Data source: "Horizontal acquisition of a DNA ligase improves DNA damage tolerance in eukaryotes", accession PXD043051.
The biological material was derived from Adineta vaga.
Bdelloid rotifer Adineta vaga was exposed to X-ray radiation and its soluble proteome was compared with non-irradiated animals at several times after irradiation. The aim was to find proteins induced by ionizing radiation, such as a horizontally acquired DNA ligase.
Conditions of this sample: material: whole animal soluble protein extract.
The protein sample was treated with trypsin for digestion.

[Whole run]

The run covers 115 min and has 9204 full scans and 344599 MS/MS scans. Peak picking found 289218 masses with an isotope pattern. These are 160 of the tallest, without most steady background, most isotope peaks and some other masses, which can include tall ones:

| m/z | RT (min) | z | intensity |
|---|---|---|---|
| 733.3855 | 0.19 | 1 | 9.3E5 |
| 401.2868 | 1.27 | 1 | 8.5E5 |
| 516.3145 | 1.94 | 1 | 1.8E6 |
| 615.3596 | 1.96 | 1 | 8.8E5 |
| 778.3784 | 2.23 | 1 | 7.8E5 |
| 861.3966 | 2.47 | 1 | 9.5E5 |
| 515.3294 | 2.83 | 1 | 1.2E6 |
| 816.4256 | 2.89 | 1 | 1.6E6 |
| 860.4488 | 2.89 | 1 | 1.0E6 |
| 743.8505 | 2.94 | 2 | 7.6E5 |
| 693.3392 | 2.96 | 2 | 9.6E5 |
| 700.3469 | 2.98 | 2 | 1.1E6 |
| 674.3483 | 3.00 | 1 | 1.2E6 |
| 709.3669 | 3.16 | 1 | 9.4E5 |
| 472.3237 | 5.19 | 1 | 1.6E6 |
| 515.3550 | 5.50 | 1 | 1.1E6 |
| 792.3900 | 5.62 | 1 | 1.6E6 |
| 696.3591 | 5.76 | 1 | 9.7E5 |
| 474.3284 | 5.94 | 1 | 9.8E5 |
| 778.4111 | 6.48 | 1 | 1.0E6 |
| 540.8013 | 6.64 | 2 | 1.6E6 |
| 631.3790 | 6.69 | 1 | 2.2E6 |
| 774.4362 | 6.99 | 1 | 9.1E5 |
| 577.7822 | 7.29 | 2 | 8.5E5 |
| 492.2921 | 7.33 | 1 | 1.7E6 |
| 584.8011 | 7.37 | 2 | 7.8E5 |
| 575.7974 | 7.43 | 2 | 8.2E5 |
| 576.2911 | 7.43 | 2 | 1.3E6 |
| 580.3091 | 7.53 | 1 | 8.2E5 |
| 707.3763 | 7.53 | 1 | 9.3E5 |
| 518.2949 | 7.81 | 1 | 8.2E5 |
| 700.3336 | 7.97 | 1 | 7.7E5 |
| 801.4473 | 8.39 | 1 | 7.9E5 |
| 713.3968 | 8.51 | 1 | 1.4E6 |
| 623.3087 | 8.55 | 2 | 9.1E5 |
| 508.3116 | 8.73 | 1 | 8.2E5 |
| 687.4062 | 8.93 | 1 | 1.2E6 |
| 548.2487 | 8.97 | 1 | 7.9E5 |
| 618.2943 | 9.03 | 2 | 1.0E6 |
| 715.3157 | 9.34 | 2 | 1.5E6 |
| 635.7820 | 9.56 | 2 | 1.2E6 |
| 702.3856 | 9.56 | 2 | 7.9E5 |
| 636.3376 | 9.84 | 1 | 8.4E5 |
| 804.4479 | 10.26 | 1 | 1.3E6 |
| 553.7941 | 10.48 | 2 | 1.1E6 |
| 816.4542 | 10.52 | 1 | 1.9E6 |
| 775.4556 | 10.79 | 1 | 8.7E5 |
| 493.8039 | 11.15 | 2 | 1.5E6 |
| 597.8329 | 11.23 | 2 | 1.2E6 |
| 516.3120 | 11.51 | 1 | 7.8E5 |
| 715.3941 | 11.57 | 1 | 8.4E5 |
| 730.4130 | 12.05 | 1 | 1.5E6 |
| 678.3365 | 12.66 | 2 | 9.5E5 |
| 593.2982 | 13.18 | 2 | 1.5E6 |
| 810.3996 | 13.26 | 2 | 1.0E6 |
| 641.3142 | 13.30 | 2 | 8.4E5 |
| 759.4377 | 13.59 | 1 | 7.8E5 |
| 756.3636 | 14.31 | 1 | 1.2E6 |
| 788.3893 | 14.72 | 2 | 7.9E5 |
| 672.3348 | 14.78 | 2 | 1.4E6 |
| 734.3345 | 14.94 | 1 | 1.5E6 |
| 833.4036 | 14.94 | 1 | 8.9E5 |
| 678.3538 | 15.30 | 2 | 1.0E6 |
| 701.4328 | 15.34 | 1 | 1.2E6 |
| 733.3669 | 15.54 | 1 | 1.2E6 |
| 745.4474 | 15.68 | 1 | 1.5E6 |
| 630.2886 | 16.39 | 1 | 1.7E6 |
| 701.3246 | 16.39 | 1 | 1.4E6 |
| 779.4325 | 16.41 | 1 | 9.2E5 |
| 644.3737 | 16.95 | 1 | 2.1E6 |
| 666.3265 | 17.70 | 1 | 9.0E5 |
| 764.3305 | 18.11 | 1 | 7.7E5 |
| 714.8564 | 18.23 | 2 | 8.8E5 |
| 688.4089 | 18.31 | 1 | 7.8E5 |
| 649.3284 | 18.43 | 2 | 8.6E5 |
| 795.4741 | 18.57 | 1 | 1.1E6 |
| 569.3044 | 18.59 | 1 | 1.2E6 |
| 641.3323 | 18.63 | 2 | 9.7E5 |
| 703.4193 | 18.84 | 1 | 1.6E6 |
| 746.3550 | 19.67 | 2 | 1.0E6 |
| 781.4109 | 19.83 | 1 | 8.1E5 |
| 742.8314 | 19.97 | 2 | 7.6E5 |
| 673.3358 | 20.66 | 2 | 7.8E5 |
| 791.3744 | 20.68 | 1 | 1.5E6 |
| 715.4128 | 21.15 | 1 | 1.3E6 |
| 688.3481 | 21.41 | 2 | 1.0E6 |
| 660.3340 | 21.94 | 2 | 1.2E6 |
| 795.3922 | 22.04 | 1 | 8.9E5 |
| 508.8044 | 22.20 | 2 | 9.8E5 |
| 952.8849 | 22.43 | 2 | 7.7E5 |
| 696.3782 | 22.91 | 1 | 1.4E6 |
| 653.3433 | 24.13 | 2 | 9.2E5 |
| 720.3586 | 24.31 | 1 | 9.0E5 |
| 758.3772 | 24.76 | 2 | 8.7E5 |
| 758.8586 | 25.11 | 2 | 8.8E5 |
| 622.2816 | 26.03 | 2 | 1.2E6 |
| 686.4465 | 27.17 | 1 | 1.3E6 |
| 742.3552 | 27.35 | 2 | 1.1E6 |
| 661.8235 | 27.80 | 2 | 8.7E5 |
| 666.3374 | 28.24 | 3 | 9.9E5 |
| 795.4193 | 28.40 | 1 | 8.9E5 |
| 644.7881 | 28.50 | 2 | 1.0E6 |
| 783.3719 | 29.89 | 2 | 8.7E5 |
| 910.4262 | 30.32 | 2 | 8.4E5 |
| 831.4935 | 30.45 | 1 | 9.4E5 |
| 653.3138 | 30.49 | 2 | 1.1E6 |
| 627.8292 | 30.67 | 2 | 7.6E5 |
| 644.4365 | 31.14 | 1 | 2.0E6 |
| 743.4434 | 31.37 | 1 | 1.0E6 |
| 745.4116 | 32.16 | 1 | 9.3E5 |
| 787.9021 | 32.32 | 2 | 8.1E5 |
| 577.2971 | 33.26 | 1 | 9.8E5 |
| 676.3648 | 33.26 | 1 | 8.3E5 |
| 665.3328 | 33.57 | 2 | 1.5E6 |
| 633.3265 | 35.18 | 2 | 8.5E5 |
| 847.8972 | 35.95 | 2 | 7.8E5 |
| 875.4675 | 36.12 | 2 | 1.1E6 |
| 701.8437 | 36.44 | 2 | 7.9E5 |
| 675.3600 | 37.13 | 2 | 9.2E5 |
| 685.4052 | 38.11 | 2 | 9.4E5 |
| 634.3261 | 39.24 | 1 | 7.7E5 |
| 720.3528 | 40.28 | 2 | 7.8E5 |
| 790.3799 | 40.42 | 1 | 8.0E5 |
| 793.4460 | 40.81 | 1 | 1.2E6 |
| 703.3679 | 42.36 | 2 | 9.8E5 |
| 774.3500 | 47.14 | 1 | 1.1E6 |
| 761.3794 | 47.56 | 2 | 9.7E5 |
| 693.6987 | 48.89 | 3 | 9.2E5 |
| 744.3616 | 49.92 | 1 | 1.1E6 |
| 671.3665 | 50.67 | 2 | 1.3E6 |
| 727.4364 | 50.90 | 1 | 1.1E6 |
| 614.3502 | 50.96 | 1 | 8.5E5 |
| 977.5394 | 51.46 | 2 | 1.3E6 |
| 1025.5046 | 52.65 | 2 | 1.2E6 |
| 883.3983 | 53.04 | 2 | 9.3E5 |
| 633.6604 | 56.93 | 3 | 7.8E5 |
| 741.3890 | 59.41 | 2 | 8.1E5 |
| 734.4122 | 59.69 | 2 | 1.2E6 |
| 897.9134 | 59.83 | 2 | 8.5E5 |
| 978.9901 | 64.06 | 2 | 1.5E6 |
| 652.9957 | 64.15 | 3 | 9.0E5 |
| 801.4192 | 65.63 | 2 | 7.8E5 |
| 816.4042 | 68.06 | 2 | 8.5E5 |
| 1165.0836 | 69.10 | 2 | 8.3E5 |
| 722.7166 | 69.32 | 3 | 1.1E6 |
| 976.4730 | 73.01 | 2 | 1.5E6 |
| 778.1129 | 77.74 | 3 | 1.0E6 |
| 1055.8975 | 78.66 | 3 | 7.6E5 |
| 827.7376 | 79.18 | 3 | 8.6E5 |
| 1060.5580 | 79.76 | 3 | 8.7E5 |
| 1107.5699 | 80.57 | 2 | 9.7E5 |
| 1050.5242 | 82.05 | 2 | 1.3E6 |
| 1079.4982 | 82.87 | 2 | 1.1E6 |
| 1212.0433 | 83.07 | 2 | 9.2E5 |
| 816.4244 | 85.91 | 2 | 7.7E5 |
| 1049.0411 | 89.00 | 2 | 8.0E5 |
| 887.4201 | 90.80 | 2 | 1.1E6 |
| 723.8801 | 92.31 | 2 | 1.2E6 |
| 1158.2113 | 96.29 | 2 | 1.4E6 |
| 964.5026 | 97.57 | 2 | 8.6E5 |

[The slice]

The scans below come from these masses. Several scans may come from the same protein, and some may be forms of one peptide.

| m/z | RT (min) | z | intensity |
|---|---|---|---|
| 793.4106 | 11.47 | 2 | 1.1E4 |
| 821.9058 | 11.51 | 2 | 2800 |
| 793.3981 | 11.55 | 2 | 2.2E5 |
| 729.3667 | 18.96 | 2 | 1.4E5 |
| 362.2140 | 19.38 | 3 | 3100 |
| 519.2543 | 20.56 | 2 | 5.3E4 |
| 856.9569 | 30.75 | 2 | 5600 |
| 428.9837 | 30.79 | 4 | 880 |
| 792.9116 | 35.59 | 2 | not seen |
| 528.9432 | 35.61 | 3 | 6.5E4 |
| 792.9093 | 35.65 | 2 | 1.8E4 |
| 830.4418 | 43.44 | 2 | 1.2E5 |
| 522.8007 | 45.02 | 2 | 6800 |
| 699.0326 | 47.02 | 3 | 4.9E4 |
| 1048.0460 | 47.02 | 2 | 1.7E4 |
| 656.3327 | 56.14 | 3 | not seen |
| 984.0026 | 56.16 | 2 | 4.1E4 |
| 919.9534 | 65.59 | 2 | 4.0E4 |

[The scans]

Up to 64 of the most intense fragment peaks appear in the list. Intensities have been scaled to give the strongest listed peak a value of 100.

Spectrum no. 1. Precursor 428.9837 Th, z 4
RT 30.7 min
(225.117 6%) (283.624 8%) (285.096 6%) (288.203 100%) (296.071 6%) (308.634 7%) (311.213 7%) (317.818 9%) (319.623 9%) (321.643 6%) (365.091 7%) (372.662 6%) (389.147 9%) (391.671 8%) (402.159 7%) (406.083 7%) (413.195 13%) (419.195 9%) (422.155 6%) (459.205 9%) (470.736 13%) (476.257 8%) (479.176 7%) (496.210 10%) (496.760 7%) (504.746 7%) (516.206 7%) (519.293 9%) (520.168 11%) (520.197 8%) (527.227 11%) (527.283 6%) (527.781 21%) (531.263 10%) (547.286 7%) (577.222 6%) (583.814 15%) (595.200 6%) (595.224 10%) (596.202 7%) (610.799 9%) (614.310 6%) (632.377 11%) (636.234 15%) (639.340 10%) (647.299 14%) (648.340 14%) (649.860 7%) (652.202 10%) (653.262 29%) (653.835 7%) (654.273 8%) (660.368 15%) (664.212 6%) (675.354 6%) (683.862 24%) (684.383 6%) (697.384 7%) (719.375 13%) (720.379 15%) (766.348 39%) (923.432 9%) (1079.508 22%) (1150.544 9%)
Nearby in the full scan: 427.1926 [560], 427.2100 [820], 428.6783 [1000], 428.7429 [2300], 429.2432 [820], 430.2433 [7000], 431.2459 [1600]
Peak assignments: y2 at 288.203, y5 at 647.299, y7^2 at 470.736, y8^2 at 527.283, y9^2 at 583.814, y10^2 at 648.340, y11^2 at 683.862, b5 at 547.286, b6 at 660.368, y7-NH3 at 923.432, y10-H2O^2 at 639.340, y11-NH3^2 at 675.354, a5 at 519.293, a6 at 632.377, int(RDED) at 516.206
Sequence: K(+14.02)FGAELIHRDEDIR
Estimated confidence: uncertain
Lower-ranked matches: KFGAE(+14.02)LIHRDEDIR [outside chance]
From: Paramyosin (XAT740_LOCUS16153, A0A814L4G3, Adineta ricciae), if the peptide is right

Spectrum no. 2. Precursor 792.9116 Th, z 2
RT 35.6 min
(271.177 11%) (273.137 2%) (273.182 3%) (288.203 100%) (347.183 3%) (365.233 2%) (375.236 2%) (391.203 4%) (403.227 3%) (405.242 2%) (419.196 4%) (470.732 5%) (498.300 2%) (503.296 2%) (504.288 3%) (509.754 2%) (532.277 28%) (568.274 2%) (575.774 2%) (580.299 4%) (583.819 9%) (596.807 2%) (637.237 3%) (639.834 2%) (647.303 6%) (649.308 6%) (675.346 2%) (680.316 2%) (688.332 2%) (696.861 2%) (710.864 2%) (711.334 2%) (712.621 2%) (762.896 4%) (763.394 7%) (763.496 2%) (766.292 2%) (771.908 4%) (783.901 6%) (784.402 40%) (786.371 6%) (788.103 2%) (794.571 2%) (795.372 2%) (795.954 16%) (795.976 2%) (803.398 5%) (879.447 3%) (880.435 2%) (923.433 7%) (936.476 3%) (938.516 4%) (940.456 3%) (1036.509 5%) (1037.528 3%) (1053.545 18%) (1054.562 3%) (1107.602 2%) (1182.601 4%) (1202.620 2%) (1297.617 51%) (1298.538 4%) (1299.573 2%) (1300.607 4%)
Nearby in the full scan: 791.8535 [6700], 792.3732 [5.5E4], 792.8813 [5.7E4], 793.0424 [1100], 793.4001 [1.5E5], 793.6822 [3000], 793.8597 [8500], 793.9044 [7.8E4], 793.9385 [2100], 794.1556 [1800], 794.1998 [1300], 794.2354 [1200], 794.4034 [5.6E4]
Peak assignments: y2 at 288.203, y3 at 403.227, y5 at 647.303, y6 at 803.398, y7 at 940.456, y7^2 at 470.732, y9^2 at 583.819, b4 at 419.196, b5 at 532.277, b8 at 938.516, b9 at 1053.545, b10 at 1182.601, b11 at 1297.617, b11^2 at 649.308, y2-NH3 at 271.177, y6-NH3 at 786.371, y7-NH3 at 923.433, y12-NH3^2 at 710.864, b9-NH3 at 1036.509, b12-H2O^2 at 696.861, prec-H2O^2 at 783.901, prec-NH3^2 at 784.402
Sequence: FGAE(+14.02)LIHRDEDIR
Estimated confidence: probable
From: Paramyosin (XAT740_LOCUS16153, A0A814L4G3, Adineta ricciae)

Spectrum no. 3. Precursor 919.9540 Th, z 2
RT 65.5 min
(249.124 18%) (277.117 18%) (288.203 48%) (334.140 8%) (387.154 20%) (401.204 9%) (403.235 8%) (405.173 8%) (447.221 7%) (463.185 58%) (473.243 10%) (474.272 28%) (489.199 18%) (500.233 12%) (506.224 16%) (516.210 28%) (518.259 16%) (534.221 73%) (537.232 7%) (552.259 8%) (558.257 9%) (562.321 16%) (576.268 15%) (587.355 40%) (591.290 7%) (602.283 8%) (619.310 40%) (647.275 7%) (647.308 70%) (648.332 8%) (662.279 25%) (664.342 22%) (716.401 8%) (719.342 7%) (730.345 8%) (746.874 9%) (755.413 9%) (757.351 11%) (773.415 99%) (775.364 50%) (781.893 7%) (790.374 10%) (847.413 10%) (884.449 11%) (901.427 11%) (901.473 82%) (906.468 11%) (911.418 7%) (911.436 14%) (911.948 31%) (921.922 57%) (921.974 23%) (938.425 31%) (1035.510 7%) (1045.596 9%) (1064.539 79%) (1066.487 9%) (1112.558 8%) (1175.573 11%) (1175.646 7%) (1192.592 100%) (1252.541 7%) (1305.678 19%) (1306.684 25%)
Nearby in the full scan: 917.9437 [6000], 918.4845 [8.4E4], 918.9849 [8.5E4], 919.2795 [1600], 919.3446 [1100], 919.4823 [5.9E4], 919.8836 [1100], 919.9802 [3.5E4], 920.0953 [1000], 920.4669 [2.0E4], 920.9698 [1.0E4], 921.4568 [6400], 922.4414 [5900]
Peak assignments: y2 at 288.203, y3 at 403.235, y4 at 474.272, y5 at 587.355, y6 at 716.401, y7 at 773.415, y8 at 901.473, y9 at 1064.539, y10 at 1192.592, y11 at 1305.678, y14^2 at 781.893, b2 at 277.117, b4 at 463.185, b5 at 534.221, b6 at 647.308, b7 at 775.364, b8 at 938.425, b9 at 1066.487, b11 at 1252.541, y7-H2O at 755.413, y8-NH3 at 884.449, y10-NH3 at 1175.573, b5-H2O at 516.210, b7-H2O at 757.351, a2 at 249.124, a5 at 506.224, a6 at 619.310, prec-NH3^2 at 911.436, int(EADA) at 387.154, y11 iso1 at 1306.684
Sequence: FEADAIQYQGEIADIR
Estimated confidence: secure
From: Paramyosin (XAT740_LOCUS16153, A0A814L4G3, Adineta ricciae)

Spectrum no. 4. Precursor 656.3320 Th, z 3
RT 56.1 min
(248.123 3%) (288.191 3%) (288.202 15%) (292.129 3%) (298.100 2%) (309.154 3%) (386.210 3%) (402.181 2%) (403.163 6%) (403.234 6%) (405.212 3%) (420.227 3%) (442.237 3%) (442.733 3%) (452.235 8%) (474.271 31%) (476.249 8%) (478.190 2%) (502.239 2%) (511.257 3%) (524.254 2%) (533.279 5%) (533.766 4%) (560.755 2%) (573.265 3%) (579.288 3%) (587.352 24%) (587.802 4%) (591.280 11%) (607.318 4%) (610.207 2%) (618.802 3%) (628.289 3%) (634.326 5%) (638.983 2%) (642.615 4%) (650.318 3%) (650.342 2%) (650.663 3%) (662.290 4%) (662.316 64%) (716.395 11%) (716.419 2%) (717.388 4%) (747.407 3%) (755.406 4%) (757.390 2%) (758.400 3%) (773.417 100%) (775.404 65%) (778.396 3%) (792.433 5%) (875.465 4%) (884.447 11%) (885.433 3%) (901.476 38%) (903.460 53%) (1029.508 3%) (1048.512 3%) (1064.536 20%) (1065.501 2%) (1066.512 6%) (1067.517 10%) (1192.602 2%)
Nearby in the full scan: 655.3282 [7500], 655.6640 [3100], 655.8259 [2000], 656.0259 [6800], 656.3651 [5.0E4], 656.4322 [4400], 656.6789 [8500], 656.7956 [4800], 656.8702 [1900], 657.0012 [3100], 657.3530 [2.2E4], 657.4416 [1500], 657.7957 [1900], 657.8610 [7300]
Compared with scan 3, this peptide measures about 128.08 Da heavier. Recurring here: scan 3's y3, y4, y5, y6, y7, y8, y9 and y10. Shifted by that mass: that scan's b4 to 591.280 (b5 here), b5 to 662.316 (b6 here), b6 to 775.404 (b7 here), b7 to 903.460 (b8 here), b8 to 1066.512 (b9 here).
Peak assignments: y2 at 288.202, y3 at 403.234, y4 at 474.271, y5 at 587.352, y6 at 716.395, y7 at 773.417, y8 at 901.476, y9 at 1064.536, y10 at 1192.602, b3 at 405.212, b4 at 476.249, b5 at 591.280, b6 at 662.316, b7 at 775.404, b8 at 903.460, b8^2 at 452.235, b9 at 1066.512, b9^2 at 533.766, y3-NH3 at 386.210, y7-H2O at 755.406, y8-NH3 at 884.447, y8-H2O^2 at 442.237, y8-NH3^2 at 442.733, y9-NH3^2 at 524.254, y10-H2O^2 at 587.802, b5-H2O at 573.265, b7-H2O at 757.390, b8-H2O at 885.433, b9-H2O at 1048.512, a7 at 747.407, a8 at 875.465, prec-H2O^3 at 650.342, prec-NH3^3 at 650.663, int(QY) at 292.129
Sequence: KFEADAIQYQGEIADIR
Estimated confidence: secure
From: Paramyosin (XAT740_LOCUS16153, A0A814L4G3, Adineta ricciae)

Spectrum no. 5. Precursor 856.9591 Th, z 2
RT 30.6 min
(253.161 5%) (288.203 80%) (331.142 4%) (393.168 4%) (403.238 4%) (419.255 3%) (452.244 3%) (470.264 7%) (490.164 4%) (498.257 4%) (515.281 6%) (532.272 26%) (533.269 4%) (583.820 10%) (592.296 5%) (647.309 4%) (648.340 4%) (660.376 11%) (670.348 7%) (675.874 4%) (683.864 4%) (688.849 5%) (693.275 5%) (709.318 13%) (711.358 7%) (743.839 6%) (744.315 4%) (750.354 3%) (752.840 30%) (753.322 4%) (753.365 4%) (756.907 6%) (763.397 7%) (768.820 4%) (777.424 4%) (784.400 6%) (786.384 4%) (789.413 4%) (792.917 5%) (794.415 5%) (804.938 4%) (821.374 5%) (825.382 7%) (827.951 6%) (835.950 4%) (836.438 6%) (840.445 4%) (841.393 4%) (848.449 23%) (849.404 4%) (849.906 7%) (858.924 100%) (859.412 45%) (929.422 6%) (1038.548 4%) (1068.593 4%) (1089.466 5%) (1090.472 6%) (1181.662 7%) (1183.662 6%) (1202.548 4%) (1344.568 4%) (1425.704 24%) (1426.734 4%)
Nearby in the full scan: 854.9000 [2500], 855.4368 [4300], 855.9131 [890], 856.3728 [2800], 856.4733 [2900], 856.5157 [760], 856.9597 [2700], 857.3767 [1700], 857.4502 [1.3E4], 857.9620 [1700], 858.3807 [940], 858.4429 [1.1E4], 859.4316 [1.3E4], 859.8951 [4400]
Peak assignments: y2 at 288.203, y4 at 532.272, y5 at 647.309, y9^2 at 583.820, y10^2 at 648.340, y11^2 at 683.864, b6 at 660.376, b10 at 1181.662, b12 at 1425.704, y6-NH3 at 786.384, prec-NH3^2 at 848.449
Sequence: K(+14.02)FGAELIHRDEDIR
Estimated confidence: uncertain
Lower-ranked matches: KFGAE(+14.02)LIHRDEDIR [outside chance]
From: Paramyosin (XAT740_LOCUS16153, A0A814L4G3, Adineta ricciae), if the peptide is right

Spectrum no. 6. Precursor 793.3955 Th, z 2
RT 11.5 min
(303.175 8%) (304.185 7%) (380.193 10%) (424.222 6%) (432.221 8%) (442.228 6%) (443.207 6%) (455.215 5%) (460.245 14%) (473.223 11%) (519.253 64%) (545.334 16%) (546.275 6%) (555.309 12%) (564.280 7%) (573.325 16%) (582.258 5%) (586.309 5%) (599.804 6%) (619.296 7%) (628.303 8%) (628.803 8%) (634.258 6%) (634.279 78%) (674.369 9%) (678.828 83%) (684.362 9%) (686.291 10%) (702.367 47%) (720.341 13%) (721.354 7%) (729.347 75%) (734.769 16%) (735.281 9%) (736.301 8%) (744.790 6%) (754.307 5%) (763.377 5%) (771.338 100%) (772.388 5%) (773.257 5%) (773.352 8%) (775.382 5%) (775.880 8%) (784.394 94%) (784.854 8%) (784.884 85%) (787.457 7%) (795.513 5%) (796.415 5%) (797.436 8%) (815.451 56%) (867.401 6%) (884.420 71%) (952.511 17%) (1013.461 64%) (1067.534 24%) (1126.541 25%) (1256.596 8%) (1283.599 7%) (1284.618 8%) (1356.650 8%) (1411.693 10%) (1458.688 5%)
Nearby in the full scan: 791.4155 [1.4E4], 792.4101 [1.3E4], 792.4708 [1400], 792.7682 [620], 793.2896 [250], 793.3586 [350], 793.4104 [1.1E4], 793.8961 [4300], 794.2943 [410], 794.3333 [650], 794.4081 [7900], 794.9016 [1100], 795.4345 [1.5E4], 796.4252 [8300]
Peak assignments: y2 at 303.175, y3 at 432.221, y4 at 519.253, y5 at 634.279, y6 at 771.338, y7 at 884.420, y8 at 1013.461, y9 at 1126.541, y10^2 at 628.303, y11 at 1356.650, y11^2 at 678.828, y12^2 at 729.347, b4 at 460.245, b5 at 573.325, b6 at 702.367, b7 at 815.451, b8 at 952.511, b9 at 1067.534, b11 at 1283.599, b12 at 1411.693, y6-NH3 at 754.307, y7-NH3 at 867.401, y10-H2O^2 at 619.296, y12-H2O^2 at 720.341, b4-H2O at 442.228, b4-NH3 at 443.207, b5-H2O at 555.309, b6-H2O at 684.362, b7-H2O at 797.436, a6 at 674.369, a7 at 787.457, prec-H2O^2 at 784.394, prec-NH3^2 at 784.884, int(ELH) at 380.193, int(TELE) at 473.223, y10^2 iso1 at 628.803
Sequence: KTTELELHDSEQR
Estimated confidence: secure
From: Paramyosin (XAT740_LOCUS16153, A0A814L4G3, Adineta ricciae)

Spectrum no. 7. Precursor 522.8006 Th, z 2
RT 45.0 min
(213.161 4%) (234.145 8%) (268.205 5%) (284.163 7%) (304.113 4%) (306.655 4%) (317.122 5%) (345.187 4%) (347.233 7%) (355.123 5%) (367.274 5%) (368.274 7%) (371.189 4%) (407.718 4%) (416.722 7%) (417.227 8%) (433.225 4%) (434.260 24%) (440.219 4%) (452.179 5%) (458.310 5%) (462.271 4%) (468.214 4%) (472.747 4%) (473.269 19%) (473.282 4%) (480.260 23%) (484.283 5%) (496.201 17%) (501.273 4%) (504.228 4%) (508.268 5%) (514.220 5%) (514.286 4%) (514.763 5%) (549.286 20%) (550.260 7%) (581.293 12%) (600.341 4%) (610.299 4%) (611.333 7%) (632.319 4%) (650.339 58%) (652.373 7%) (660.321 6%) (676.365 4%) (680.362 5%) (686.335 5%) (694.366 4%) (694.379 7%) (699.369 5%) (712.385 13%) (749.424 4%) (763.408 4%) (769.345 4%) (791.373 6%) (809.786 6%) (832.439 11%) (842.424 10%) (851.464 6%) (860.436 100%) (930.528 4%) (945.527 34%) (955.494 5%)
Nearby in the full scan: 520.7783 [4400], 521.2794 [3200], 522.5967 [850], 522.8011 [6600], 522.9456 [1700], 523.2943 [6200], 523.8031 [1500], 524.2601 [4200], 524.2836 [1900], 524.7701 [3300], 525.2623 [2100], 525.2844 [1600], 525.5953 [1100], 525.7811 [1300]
Peak assignments: y2 at 234.145, y3 at 347.233, y4 at 434.260, y5 at 549.286, y6 at 650.339, y7 at 763.408, y8 at 832.439, y8^2 at 416.722, y9 at 945.527, y9^2 at 473.269, b2 at 213.161, b6 at 611.333, y4-NH3 at 417.227, y6-H2O at 632.319, y8-H2O^2 at 407.718, b7-H2O at 680.362, prec-NH3^2 at 514.286, int(TDS) at 304.113
Sequence: VLS(-18.01)LTDSISK
Estimated confidence: probable
From: Paramyosin (XAT740_LOCUS16153, A0A814L4G3, Adineta ricciae)

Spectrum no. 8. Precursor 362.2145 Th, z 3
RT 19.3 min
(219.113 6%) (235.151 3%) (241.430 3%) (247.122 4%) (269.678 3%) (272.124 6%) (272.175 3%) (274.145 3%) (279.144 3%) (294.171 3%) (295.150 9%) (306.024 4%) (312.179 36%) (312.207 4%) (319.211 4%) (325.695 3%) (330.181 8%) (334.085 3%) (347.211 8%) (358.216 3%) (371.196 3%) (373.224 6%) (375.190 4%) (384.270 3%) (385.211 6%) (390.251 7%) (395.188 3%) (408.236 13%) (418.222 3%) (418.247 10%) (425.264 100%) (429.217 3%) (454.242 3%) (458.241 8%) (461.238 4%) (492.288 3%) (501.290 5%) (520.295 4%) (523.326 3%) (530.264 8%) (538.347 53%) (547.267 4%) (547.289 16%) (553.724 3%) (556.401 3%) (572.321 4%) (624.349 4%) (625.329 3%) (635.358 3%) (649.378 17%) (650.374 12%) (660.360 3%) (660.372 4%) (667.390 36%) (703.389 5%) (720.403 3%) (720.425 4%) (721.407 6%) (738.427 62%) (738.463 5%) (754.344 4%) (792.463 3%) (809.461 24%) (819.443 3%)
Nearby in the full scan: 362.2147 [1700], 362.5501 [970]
Peak assignments: y2 at 312.179, y3 at 425.264, y4 at 538.347, y4^2 at 269.678, y5 at 667.390, y6 at 738.427, b3 at 347.211, b4 at 418.247, b5 at 547.289, b5^2 at 274.145, b6 at 660.372, y2-H2O at 294.171, y2-NH3 at 295.150, y3-NH3 at 408.236, y5-H2O at 649.378, y6-H2O at 720.425, y6-NH3 at 721.407, b2-H2O at 272.175, b3-NH3 at 330.181, b5-NH3 at 530.264, a3 at 319.211, a4 at 390.251, int(GAEL) at 371.196
Sequence: K(+14.02)FGAELIHR
Estimated confidence: favoured
From: Paramyosin (XAT740_LOCUS16153, A0A814L4G3, Adineta ricciae), if the peptide is right

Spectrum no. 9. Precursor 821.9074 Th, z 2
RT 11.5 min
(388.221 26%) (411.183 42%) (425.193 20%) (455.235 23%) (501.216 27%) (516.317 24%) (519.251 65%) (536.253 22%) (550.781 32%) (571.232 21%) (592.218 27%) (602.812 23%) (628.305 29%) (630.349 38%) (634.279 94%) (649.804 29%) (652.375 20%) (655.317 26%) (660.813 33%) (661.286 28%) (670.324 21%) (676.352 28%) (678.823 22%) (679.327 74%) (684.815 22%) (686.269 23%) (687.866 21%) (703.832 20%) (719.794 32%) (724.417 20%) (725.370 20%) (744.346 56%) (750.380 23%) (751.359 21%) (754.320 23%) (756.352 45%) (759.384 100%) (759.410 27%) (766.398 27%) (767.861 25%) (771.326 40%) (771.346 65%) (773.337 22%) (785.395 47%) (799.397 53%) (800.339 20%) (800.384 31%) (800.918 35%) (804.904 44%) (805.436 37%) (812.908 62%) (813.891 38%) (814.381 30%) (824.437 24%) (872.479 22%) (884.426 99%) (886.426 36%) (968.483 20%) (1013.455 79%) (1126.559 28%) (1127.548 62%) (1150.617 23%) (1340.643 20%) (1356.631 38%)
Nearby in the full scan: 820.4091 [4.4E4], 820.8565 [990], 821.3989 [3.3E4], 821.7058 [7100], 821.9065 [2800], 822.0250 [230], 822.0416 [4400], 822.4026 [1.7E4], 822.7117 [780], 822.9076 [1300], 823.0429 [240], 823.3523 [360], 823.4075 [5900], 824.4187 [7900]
Compared with scan 6, the neutral mass is about 57.02 Da heavier. The peaks in common include that scan's y5, y6, y7, y8, y9, y10^2, y11 and y11^2. Moved by the same mass: scan 6's b5 to 630.349, b6 to 759.384, b7 to 872.479, b11 to 1340.643.
Peak assignments: y4 at 519.251, y5 at 634.279, y6 at 771.346, y7 at 884.426, y8 at 1013.455, y9 at 1126.559, y10^2 at 628.305, y11 at 1356.631, y11^2 at 678.823, b3 at 388.221, b5 at 630.349, b6 at 759.384, b7 at 872.479, b11 at 1340.643, y6-NH3 at 754.320, prec-H2O^2 at 812.908
Sequence: K(+57.02)TTELELHDSEQR
Estimated confidence: favoured
From: Paramyosin (XAT740_LOCUS16153, A0A814L4G3, Adineta ricciae), if the peptide is right

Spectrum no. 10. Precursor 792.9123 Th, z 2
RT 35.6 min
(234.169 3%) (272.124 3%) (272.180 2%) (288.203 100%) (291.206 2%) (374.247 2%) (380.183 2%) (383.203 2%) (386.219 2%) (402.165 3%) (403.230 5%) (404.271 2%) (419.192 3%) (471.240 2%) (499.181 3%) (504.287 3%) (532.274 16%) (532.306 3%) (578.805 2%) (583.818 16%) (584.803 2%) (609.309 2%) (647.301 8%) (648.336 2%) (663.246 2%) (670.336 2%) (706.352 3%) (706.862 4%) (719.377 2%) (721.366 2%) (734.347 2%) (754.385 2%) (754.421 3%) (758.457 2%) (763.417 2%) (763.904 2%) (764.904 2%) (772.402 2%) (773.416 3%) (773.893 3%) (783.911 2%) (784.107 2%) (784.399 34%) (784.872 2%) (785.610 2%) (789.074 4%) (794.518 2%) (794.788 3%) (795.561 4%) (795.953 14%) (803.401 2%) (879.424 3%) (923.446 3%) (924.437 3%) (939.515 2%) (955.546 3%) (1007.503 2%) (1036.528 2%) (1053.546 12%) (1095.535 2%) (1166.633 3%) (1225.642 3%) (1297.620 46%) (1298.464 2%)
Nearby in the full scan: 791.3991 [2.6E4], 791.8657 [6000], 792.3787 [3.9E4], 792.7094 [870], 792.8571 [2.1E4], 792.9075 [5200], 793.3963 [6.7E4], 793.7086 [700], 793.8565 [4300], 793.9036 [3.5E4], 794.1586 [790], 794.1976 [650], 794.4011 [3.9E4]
Same precursor as scan 2 and at about the same time. Recurring here: that scan's b5, b9, b11, y2, y3, y5, y6 and y9^2.
Peak assignments: y2 at 288.203, y3 at 403.230, y5 at 647.301, y6 at 803.401, y9 at 1166.633, y9^2 at 583.818, y12^2 at 719.377, b4 at 419.192, b5 at 532.274, b9 at 1053.546, b11 at 1297.620, b9-NH3 at 1036.528, prec-H2O^2 at 783.911, prec-NH3^2 at 784.399, int(GAE(+14.02)) at 272.124
Sequence: FGAE(+14.02)LIHRDEDIR
Estimated confidence: favoured
From: Paramyosin (XAT740_LOCUS16153, A0A814L4G3, Adineta ricciae), if the peptide is right

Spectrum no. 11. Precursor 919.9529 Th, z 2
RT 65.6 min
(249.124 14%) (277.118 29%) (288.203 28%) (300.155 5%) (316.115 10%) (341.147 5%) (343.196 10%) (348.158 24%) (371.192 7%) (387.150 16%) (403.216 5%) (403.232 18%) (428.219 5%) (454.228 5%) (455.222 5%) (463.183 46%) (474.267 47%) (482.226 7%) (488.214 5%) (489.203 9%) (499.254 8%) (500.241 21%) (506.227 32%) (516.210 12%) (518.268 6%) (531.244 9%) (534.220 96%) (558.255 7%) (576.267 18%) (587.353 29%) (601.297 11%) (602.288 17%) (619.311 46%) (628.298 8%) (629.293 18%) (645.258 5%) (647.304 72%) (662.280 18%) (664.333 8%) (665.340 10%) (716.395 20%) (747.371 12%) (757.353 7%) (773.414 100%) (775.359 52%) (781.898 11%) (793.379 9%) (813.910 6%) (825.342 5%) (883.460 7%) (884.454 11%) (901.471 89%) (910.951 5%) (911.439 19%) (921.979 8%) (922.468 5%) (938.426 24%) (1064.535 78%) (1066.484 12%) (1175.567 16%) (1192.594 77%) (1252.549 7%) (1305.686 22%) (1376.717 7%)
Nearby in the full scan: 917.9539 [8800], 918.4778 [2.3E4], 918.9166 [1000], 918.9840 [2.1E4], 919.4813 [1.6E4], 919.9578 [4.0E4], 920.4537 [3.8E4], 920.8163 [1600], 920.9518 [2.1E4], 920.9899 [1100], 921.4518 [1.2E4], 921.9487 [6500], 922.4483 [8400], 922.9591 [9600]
Same precursor as scan 3 and at about the same time. Shared peaks include that scan's y5, y6, y7, y8, y9, y10, y11 and y14^2.
Peak assignments: y2 at 288.203, y3 at 403.232, y4 at 474.267, y5 at 587.353, y6 at 716.395, y7 at 773.414, y8 at 901.471, y9 at 1064.535, y10 at 1192.594, y11 at 1305.686, y12 at 1376.717, y14^2 at 781.898, b2 at 277.118, b3 at 348.158, b4 at 463.183, b5 at 534.220, b6 at 647.304, b7 at 775.359, b8 at 938.426, b9 at 1066.484, b11 at 1252.549, y8-H2O at 883.460, y8-NH3 at 884.454, y10-NH3 at 1175.567, b5-H2O at 516.210, b6-H2O at 629.293, b7-H2O at 757.353, a2 at 249.124, a5 at 506.227, a6 at 619.311, a7 at 747.371, prec-H2O^2 at 910.951, prec-NH3^2 at 911.439, int(DAI) at 300.155, int(EAD) at 316.115, int(ADAI) at 371.192, int(EADA) at 387.150
Sequence: FEADAIQYQGEIADIR
Estimated confidence: secure
From: Paramyosin (XAT740_LOCUS16153, A0A814L4G3, Adineta ricciae)

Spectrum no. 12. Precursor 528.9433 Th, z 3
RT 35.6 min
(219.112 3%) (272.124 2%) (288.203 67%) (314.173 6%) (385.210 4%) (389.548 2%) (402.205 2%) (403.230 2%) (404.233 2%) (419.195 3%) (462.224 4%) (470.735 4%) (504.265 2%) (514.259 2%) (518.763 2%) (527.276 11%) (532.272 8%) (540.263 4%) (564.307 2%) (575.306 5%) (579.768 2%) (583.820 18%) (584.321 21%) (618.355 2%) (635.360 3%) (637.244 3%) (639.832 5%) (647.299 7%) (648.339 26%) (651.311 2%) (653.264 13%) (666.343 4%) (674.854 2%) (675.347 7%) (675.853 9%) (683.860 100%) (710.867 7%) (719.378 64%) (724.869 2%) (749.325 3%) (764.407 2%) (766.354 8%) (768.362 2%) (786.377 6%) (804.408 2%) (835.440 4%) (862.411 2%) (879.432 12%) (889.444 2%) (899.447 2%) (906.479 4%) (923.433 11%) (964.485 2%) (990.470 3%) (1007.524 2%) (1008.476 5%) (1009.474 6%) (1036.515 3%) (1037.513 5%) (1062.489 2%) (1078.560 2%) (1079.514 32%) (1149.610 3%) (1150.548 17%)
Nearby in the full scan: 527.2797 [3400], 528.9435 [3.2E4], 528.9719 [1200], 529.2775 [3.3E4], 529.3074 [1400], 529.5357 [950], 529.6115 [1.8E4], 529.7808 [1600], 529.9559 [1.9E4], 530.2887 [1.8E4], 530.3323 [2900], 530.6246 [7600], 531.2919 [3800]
Same neutral mass and time as scan 2, whose b4, b5, y2, y3, y5, y7^2 and y9^2 are here too. So it is probably the same peptide, though this scan can't settle it alone.
Peak assignments: no ion series assigned
Sequence: no peptide assigned

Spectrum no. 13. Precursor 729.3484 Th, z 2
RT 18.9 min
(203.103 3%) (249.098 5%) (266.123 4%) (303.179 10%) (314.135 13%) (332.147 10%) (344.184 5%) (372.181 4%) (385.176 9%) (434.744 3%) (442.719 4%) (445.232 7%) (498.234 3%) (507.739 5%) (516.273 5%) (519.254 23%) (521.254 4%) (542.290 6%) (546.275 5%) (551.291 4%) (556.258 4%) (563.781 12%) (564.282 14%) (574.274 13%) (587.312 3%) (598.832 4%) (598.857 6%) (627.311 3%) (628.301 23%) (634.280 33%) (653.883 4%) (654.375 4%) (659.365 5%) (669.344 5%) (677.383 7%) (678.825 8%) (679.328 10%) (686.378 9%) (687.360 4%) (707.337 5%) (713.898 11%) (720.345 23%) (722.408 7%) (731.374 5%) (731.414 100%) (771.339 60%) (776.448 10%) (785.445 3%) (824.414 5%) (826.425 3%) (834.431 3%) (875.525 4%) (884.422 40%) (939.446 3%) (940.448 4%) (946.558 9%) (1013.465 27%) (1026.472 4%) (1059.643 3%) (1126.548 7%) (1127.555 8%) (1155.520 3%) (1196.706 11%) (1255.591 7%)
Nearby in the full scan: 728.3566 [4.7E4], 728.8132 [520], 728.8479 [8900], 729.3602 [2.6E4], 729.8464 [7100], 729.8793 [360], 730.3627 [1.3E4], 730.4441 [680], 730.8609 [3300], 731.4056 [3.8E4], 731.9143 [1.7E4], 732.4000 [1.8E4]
Against scan 6, the neutral mass is about 128.09 Da lighter. The peaks in common include that scan's y4, y5, y6, y7, y8, y9, y10^2 and y11^2. Shifted by that mass: scan 6's b4 to 332.147 (b3 here), b5 to 445.232 (b4 here), b6 to 574.274 (b5 here), b7 to 687.360 (b6 here), b8 to 824.414 (b7 here).
Peak assignments: y2 at 303.179, y4 at 519.254, y5 at 634.280, y6 at 771.339, y7 at 884.422, y7^2 at 442.719, y8 at 1013.465, y9 at 1126.548, y9^2 at 563.781, y10 at 1255.591, y10^2 at 628.301, y11^2 at 678.825, b2 at 203.103, b3 at 332.147, b4 at 445.232, b5 at 574.274, b6 at 687.360, b7 at 824.414, b8 at 939.446, b9 at 1026.472, b10 at 1155.520, y8-H2O^2 at 498.234, b3-H2O at 314.135, b5-H2O at 556.258, b6-H2O at 669.344, a5 at 546.275, a6 at 659.365, prec-H2O^2 at 720.345, int(TEL) at 344.184, y9^2 iso1 at 564.282, y11^2 iso1 at 679.328, b8 iso1 at 940.448, y9 iso1 at 1127.555
Sequence: TTELELHDSEQR
Estimated confidence: secure
From: Paramyosin (XAT740_LOCUS16153, A0A814L4G3, Adineta ricciae)

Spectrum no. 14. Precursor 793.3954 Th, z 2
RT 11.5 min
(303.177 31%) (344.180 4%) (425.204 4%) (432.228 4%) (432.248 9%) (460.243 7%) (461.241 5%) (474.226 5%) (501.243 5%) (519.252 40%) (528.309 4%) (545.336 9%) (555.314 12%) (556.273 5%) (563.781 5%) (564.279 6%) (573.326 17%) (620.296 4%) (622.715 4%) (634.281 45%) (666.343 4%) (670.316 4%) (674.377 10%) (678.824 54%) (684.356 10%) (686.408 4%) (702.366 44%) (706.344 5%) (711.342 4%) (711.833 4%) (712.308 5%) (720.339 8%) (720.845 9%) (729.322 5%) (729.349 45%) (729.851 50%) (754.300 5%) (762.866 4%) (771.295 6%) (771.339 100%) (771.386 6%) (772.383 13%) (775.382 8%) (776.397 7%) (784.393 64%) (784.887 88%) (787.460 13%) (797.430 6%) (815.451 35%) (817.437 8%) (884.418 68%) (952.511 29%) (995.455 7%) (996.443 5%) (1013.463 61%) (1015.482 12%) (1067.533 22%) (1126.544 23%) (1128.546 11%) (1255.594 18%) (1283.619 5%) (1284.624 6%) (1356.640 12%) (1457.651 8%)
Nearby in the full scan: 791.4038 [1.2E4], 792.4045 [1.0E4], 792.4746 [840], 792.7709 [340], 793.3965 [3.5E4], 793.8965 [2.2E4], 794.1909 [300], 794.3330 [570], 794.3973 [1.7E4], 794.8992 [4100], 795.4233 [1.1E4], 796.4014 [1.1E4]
Same precursor as scan 6 and at about the same time. Recurring here: scan 6's y5, y6, y7, y8, y9, y11, y11^2 and y12^2.
Peak assignments: y2 at 303.177, y3 at 432.228, y4 at 519.252, y5 at 634.281, y6 at 771.339, y7 at 884.418, y8 at 1013.463, y9 at 1126.544, y9^2 at 563.781, y10 at 1255.594, y11 at 1356.640, y11^2 at 678.824, y12^2 at 729.349, b4 at 460.243, b5 at 573.326, b6 at 702.366, b7 at 815.451, b8 at 952.511, b9 at 1067.533, b11 at 1283.619, b12^2 at 706.344, y4-H2O at 501.243, y8-H2O at 995.455, y8-NH3 at 996.443, y11-NH3^2 at 670.316, y12-H2O^2 at 720.339, y12-NH3^2 at 720.845, b5-H2O at 555.314, b6-H2O at 684.356, b7-H2O at 797.430, a4 at 432.248, a6 at 674.377, a7 at 787.460, prec-H2O^2 at 784.393, prec-NH3^2 at 784.887, int(TEL) at 344.180, y9^2 iso1 at 564.279, y12^2 iso1 at 729.851, b11 iso1 at 1284.624
Sequence: KTTELELHDSEQR
Estimated confidence: secure
From: Paramyosin (XAT740_LOCUS16153, A0A814L4G3, Adineta ricciae)

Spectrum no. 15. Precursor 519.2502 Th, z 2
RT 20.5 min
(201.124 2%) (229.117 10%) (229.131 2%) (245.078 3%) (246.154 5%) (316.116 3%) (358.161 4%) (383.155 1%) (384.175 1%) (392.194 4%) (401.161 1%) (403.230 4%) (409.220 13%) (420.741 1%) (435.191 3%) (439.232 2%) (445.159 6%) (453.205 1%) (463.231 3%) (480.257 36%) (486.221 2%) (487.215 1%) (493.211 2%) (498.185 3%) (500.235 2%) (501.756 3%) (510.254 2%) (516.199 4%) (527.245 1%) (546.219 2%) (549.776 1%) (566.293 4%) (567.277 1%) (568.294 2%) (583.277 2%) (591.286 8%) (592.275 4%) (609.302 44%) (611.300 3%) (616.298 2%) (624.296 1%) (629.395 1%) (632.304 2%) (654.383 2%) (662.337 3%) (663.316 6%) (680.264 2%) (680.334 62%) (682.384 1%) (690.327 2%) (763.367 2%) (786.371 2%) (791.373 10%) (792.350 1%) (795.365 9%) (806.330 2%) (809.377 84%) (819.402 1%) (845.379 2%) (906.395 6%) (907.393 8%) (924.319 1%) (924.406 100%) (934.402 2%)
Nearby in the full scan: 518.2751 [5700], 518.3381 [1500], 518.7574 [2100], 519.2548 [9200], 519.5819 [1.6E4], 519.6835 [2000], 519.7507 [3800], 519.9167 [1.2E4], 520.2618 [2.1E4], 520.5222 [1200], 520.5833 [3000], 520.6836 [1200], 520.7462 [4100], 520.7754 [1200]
Peak assignments: y2 at 246.154, y3 at 409.220, y4 at 480.257, y5 at 609.302, y6 at 680.334, y7 at 809.377, y8 at 924.406, b2 at 229.117, b3 at 358.161, b7 at 792.350, y2-NH3 at 229.131, y3-NH3 at 392.194, y4-NH3 at 463.231, y5-H2O at 591.286, y5-NH3 at 592.275, y6-H2O at 662.337, y6-NH3 at 663.316, y7-H2O at 791.373, y8-H2O at 906.395, y8-NH3 at 907.393, b8-H2O at 845.379, a2 at 201.124, int(DE) at 245.078, int(DEA) at 316.116, int(AEAY) at 435.191, int(DEAE) at 445.159
Sequence: IDEAEAYAR
Estimated confidence: secure
From: Paramyosin (XAT740_LOCUS16153, A0A814L4G3, Adineta ricciae)

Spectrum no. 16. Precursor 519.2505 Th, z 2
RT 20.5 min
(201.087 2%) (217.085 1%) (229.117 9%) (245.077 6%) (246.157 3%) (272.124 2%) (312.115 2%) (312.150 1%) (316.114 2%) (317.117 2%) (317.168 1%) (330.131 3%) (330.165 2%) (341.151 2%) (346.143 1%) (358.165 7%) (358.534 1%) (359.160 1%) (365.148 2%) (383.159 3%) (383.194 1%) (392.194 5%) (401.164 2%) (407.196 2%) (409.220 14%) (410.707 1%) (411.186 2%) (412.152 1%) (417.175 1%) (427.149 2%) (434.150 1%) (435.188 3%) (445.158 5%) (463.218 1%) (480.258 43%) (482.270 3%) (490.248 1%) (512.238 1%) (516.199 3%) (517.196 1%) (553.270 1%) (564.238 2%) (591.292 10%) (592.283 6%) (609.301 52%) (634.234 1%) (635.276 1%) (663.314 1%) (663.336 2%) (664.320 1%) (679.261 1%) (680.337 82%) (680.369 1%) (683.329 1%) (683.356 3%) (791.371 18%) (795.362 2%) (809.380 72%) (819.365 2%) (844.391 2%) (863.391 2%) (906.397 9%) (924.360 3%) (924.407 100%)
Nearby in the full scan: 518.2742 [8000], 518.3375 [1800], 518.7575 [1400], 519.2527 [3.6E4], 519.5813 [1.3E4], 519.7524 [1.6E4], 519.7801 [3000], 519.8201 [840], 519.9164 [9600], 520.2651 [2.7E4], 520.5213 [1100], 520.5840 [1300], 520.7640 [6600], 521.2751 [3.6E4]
The same precursor as scan 15 and at about the same time. Recurring here: that scan's b3, y2, y3, y4, y5, y6, y7 and y8.
Peak assignments: y2 at 246.157, y3 at 409.220, y4 at 480.258, y5 at 609.301, y6 at 680.337, y7 at 809.380, y8 at 924.407, b2 at 229.117, b3 at 358.165, y3-NH3 at 392.194, y5-H2O at 591.292, y6-NH3 at 663.314, y7-H2O at 791.371, y8-H2O at 906.397, b4-H2O at 411.186, a3 at 330.165, int(EA) at 201.087, int(DE) at 245.077, int(AEA) at 272.124, int(DEA) at 316.114, int(EAE) at 330.131, int(AEAY) at 435.188, int(DEAE) at 445.158
Sequence: IDEAEAYAR
Estimated confidence: secure
From: Paramyosin (XAT740_LOCUS16153, A0A814L4G3, Adineta ricciae)

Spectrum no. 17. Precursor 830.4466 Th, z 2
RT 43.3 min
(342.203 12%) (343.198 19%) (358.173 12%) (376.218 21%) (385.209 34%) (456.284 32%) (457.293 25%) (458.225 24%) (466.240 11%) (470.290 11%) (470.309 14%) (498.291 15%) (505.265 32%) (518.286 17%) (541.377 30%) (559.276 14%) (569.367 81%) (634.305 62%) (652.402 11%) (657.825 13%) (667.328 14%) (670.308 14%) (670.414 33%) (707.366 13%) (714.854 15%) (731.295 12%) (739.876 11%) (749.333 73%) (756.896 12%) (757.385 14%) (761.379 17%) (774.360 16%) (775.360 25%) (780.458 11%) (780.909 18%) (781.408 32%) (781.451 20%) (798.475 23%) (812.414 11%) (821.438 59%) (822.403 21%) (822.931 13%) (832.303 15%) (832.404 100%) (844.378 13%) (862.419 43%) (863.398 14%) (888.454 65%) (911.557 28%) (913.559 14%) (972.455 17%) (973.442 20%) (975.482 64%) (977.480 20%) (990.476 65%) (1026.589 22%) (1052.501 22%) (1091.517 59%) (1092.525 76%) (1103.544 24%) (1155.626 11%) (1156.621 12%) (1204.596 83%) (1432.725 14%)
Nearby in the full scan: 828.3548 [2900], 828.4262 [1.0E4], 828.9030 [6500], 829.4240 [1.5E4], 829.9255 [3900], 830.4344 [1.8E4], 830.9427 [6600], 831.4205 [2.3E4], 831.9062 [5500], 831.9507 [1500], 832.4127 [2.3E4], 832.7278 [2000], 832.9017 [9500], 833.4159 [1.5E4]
Peak assignments: no ion series assigned
Sequence: none found

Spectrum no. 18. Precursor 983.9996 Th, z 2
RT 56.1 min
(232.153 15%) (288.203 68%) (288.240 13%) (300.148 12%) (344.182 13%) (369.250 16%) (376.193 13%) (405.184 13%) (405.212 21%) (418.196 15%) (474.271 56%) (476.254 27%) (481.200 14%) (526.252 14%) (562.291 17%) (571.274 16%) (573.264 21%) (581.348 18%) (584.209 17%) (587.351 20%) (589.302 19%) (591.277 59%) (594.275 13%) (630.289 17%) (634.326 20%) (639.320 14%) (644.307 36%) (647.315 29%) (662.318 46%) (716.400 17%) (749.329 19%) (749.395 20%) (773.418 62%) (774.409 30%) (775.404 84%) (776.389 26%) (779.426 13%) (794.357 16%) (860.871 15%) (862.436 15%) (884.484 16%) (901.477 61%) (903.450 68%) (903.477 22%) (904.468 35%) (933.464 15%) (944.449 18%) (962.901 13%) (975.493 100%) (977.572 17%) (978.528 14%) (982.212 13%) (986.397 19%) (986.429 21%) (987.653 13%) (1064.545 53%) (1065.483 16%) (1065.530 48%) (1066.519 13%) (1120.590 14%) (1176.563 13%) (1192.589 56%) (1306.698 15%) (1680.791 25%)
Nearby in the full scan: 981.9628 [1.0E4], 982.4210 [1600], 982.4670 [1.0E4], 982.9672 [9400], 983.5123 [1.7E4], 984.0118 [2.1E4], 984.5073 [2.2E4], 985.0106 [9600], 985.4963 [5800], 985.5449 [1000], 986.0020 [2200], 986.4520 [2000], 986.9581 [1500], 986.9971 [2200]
Same neutral mass as scan 4, in a different charge state and at about the same time. The peaks in common include scan 4's y2, y4, y5, y6, y7, y8, y9 and y10.
Peak assignments: y2 at 288.203, y4 at 474.271, y5 at 587.351, y6 at 716.400, y7 at 773.418, y8 at 901.477, y9 at 1064.545, y10 at 1192.589, b3 at 405.212, b4 at 476.254, b5 at 591.277, b6 at 662.318, b7 at 775.404, b8 at 903.450, b9 at 1066.519, b5-H2O at 573.264, b6-H2O at 644.307, b10-H2O at 1176.563, a6 at 634.326, prec-NH3^2 at 975.493
Sequence: KFEADAIQYQGEIADIR
Estimated confidence: secure
From: Paramyosin (XAT740_LOCUS16153, A0A814L4G3, Adineta ricciae)

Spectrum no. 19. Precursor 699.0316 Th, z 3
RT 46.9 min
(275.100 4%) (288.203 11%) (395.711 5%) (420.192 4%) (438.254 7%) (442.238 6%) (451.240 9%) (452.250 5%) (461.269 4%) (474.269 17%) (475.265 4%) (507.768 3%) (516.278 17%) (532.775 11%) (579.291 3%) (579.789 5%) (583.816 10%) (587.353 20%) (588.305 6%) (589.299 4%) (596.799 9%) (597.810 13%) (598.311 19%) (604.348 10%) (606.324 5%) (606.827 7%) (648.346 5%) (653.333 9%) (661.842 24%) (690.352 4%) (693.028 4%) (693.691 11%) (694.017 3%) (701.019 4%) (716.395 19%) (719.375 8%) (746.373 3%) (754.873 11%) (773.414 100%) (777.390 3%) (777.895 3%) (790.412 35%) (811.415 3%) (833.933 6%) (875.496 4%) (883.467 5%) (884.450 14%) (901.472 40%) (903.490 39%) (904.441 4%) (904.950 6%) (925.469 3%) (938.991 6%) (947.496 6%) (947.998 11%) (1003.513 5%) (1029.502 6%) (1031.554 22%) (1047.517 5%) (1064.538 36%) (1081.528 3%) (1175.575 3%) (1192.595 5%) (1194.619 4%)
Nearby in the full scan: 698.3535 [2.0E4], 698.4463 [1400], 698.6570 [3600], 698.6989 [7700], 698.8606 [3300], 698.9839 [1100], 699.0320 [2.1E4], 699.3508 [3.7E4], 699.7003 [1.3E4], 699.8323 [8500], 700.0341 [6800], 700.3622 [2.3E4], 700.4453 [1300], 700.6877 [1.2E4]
Against scan 18, the neutral mass is about 128.09 Da heavier. The peaks in common include scan 18's y2, y4, y5, y6, y7, y8, y9 and y10. Moved by the same mass: that scan's b4 to 604.348 (b5 here), b5 to 719.375 (b6 here), b6 to 790.412 (b7 here), b7 to 903.490 (b8 here), b8 to 1031.554 (b9 here).
Peak assignments: y2 at 288.203, y4 at 474.269, y5 at 587.353, y6 at 716.395, y7 at 773.414, y8 at 901.472, y8^2 at 451.240, y9 at 1064.538, y9^2 at 532.775, y10 at 1192.595, y10^2 at 596.799, y11^2 at 653.333, y13^2 at 746.373, b5 at 604.348, b6 at 719.375, b7 at 790.412, b7^2 at 395.711, b8 at 903.490, b8^2 at 452.250, b9 at 1031.554, b9^2 at 516.278, b10 at 1194.619, b10^2 at 597.810, b11^2 at 661.842, b12^2 at 690.352, b13^2 at 754.873, b14^2 at 811.415, b16^2 at 904.441, y8-H2O at 883.467, y8-NH3 at 884.450, y8-H2O^2 at 442.238, y9-NH3 at 1047.517, y10-NH3 at 1175.575, b9-NH3^2 at 507.768, b10-NH3^2 at 589.299, a8 at 875.496, prec-H2O^3 at 693.028, b10^2 iso1 at 598.311, b16^2 iso1 at 904.950
Sequence: KKFEADAIQYQGEIADIR
Estimated confidence: secure
From: Paramyosin (XAT740_LOCUS16153, A0A814L4G3, Adineta ricciae)

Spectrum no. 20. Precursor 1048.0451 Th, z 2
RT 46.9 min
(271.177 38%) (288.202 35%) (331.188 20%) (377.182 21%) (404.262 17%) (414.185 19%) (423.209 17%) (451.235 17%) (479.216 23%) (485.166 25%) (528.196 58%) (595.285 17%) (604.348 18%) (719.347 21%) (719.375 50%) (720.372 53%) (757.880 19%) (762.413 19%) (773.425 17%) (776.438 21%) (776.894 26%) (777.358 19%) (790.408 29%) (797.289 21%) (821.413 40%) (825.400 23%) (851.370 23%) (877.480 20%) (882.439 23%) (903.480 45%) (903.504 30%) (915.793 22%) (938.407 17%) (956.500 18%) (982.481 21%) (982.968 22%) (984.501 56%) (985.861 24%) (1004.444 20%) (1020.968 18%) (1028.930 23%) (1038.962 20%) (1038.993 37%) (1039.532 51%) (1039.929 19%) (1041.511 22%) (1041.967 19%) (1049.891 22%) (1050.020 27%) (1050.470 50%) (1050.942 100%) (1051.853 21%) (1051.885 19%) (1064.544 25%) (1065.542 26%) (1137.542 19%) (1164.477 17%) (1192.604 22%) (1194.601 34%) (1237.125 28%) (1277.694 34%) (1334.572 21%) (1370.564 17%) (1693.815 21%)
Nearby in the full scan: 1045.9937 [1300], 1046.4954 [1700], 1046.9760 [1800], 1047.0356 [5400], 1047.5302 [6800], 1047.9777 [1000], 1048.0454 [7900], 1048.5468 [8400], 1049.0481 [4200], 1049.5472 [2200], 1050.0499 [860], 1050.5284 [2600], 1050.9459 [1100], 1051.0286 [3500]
The same neutral mass as scan 19, at another charge and at about the same time. Shared peaks include that scan's b6, b7, b8, b10, y2, y7, y9 and y10.
Peak assignments: y2 at 288.202, y7 at 773.425, y9 at 1064.544, y10 at 1192.604, b3 at 404.262, b5 at 604.348, b6 at 719.375, b7 at 790.408, b8 at 903.504, b10 at 1194.601, y2-NH3 at 271.177, a7 at 762.413, prec-NH3^2 at 1039.532, y9 iso1 at 1065.542
Sequence: KKFEADAIQYQGEIADIR
Estimated confidence: secure
From: Paramyosin (XAT740_LOCUS16153, A0A814L4G3, Adineta ricciae)

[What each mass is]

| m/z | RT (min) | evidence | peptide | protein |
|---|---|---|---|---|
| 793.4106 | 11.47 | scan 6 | KTTELELHDSEQR | Paramyosin (A0A814L4G3) |
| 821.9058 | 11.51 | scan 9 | K(+57.02)TTELELHDSEQR (uncertain) | Paramyosin (A0A814L4G3), if the peptide is right |
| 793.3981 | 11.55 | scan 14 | KTTELELHDSEQR | Paramyosin (A0A814L4G3) |
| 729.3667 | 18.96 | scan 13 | TTELELHDSEQR | Paramyosin (A0A814L4G3) |
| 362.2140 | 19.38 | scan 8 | K(+14.02)FGAELIHR (uncertain) | Paramyosin (A0A814L4G3), if the peptide is right |
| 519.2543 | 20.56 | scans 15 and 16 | IDEAEAYAR | Paramyosin (A0A814L4G3) |
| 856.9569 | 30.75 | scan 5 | K(+14.02)FGAELIHRDEDIR (only a guess) | Paramyosin (A0A814L4G3), if the peptide is right |
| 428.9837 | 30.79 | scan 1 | K(+14.02)FGAELIHRDEDIR (only a guess) | Paramyosin (A0A814L4G3), if the peptide is right |
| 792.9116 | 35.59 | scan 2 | FGAE(+14.02)LIHRDEDIR | Paramyosin (A0A814L4G3) |
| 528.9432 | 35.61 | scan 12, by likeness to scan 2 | FGAE(+14.02)LIHRDEDIR | Paramyosin (A0A814L4G3) |
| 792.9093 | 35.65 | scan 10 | FGAE(+14.02)LIHRDEDIR (uncertain) | Paramyosin (A0A814L4G3), if the peptide is right |
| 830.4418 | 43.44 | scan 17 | unknown | - |
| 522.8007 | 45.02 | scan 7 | VLS(-18.01)LTDSISK | Paramyosin (A0A814L4G3) |
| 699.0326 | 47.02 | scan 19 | KKFEADAIQYQGEIADIR | Paramyosin (A0A814L4G3) |
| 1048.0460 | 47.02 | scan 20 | KKFEADAIQYQGEIADIR | Paramyosin (A0A814L4G3) |
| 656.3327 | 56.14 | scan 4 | KFEADAIQYQGEIADIR | Paramyosin (A0A814L4G3) |
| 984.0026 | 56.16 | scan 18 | KFEADAIQYQGEIADIR | Paramyosin (A0A814L4G3) |
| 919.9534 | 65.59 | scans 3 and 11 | FEADAIQYQGEIADIR | Paramyosin (A0A814L4G3) |

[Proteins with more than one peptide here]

- Scans 2, 3, 4, 6, 7, 11, 13, 14, 15, 16, 18, 19 and 20: 8 peptides of Paramyosin (XAT740_LOCUS16153, A0A814L4G3, Adineta ricciae). These scans cover residues 596-608, 624-641, 654-666, 693-701 and 757-766 of its 826 residues. Scans 1, 5, 8, 9 and 10 may belong here too.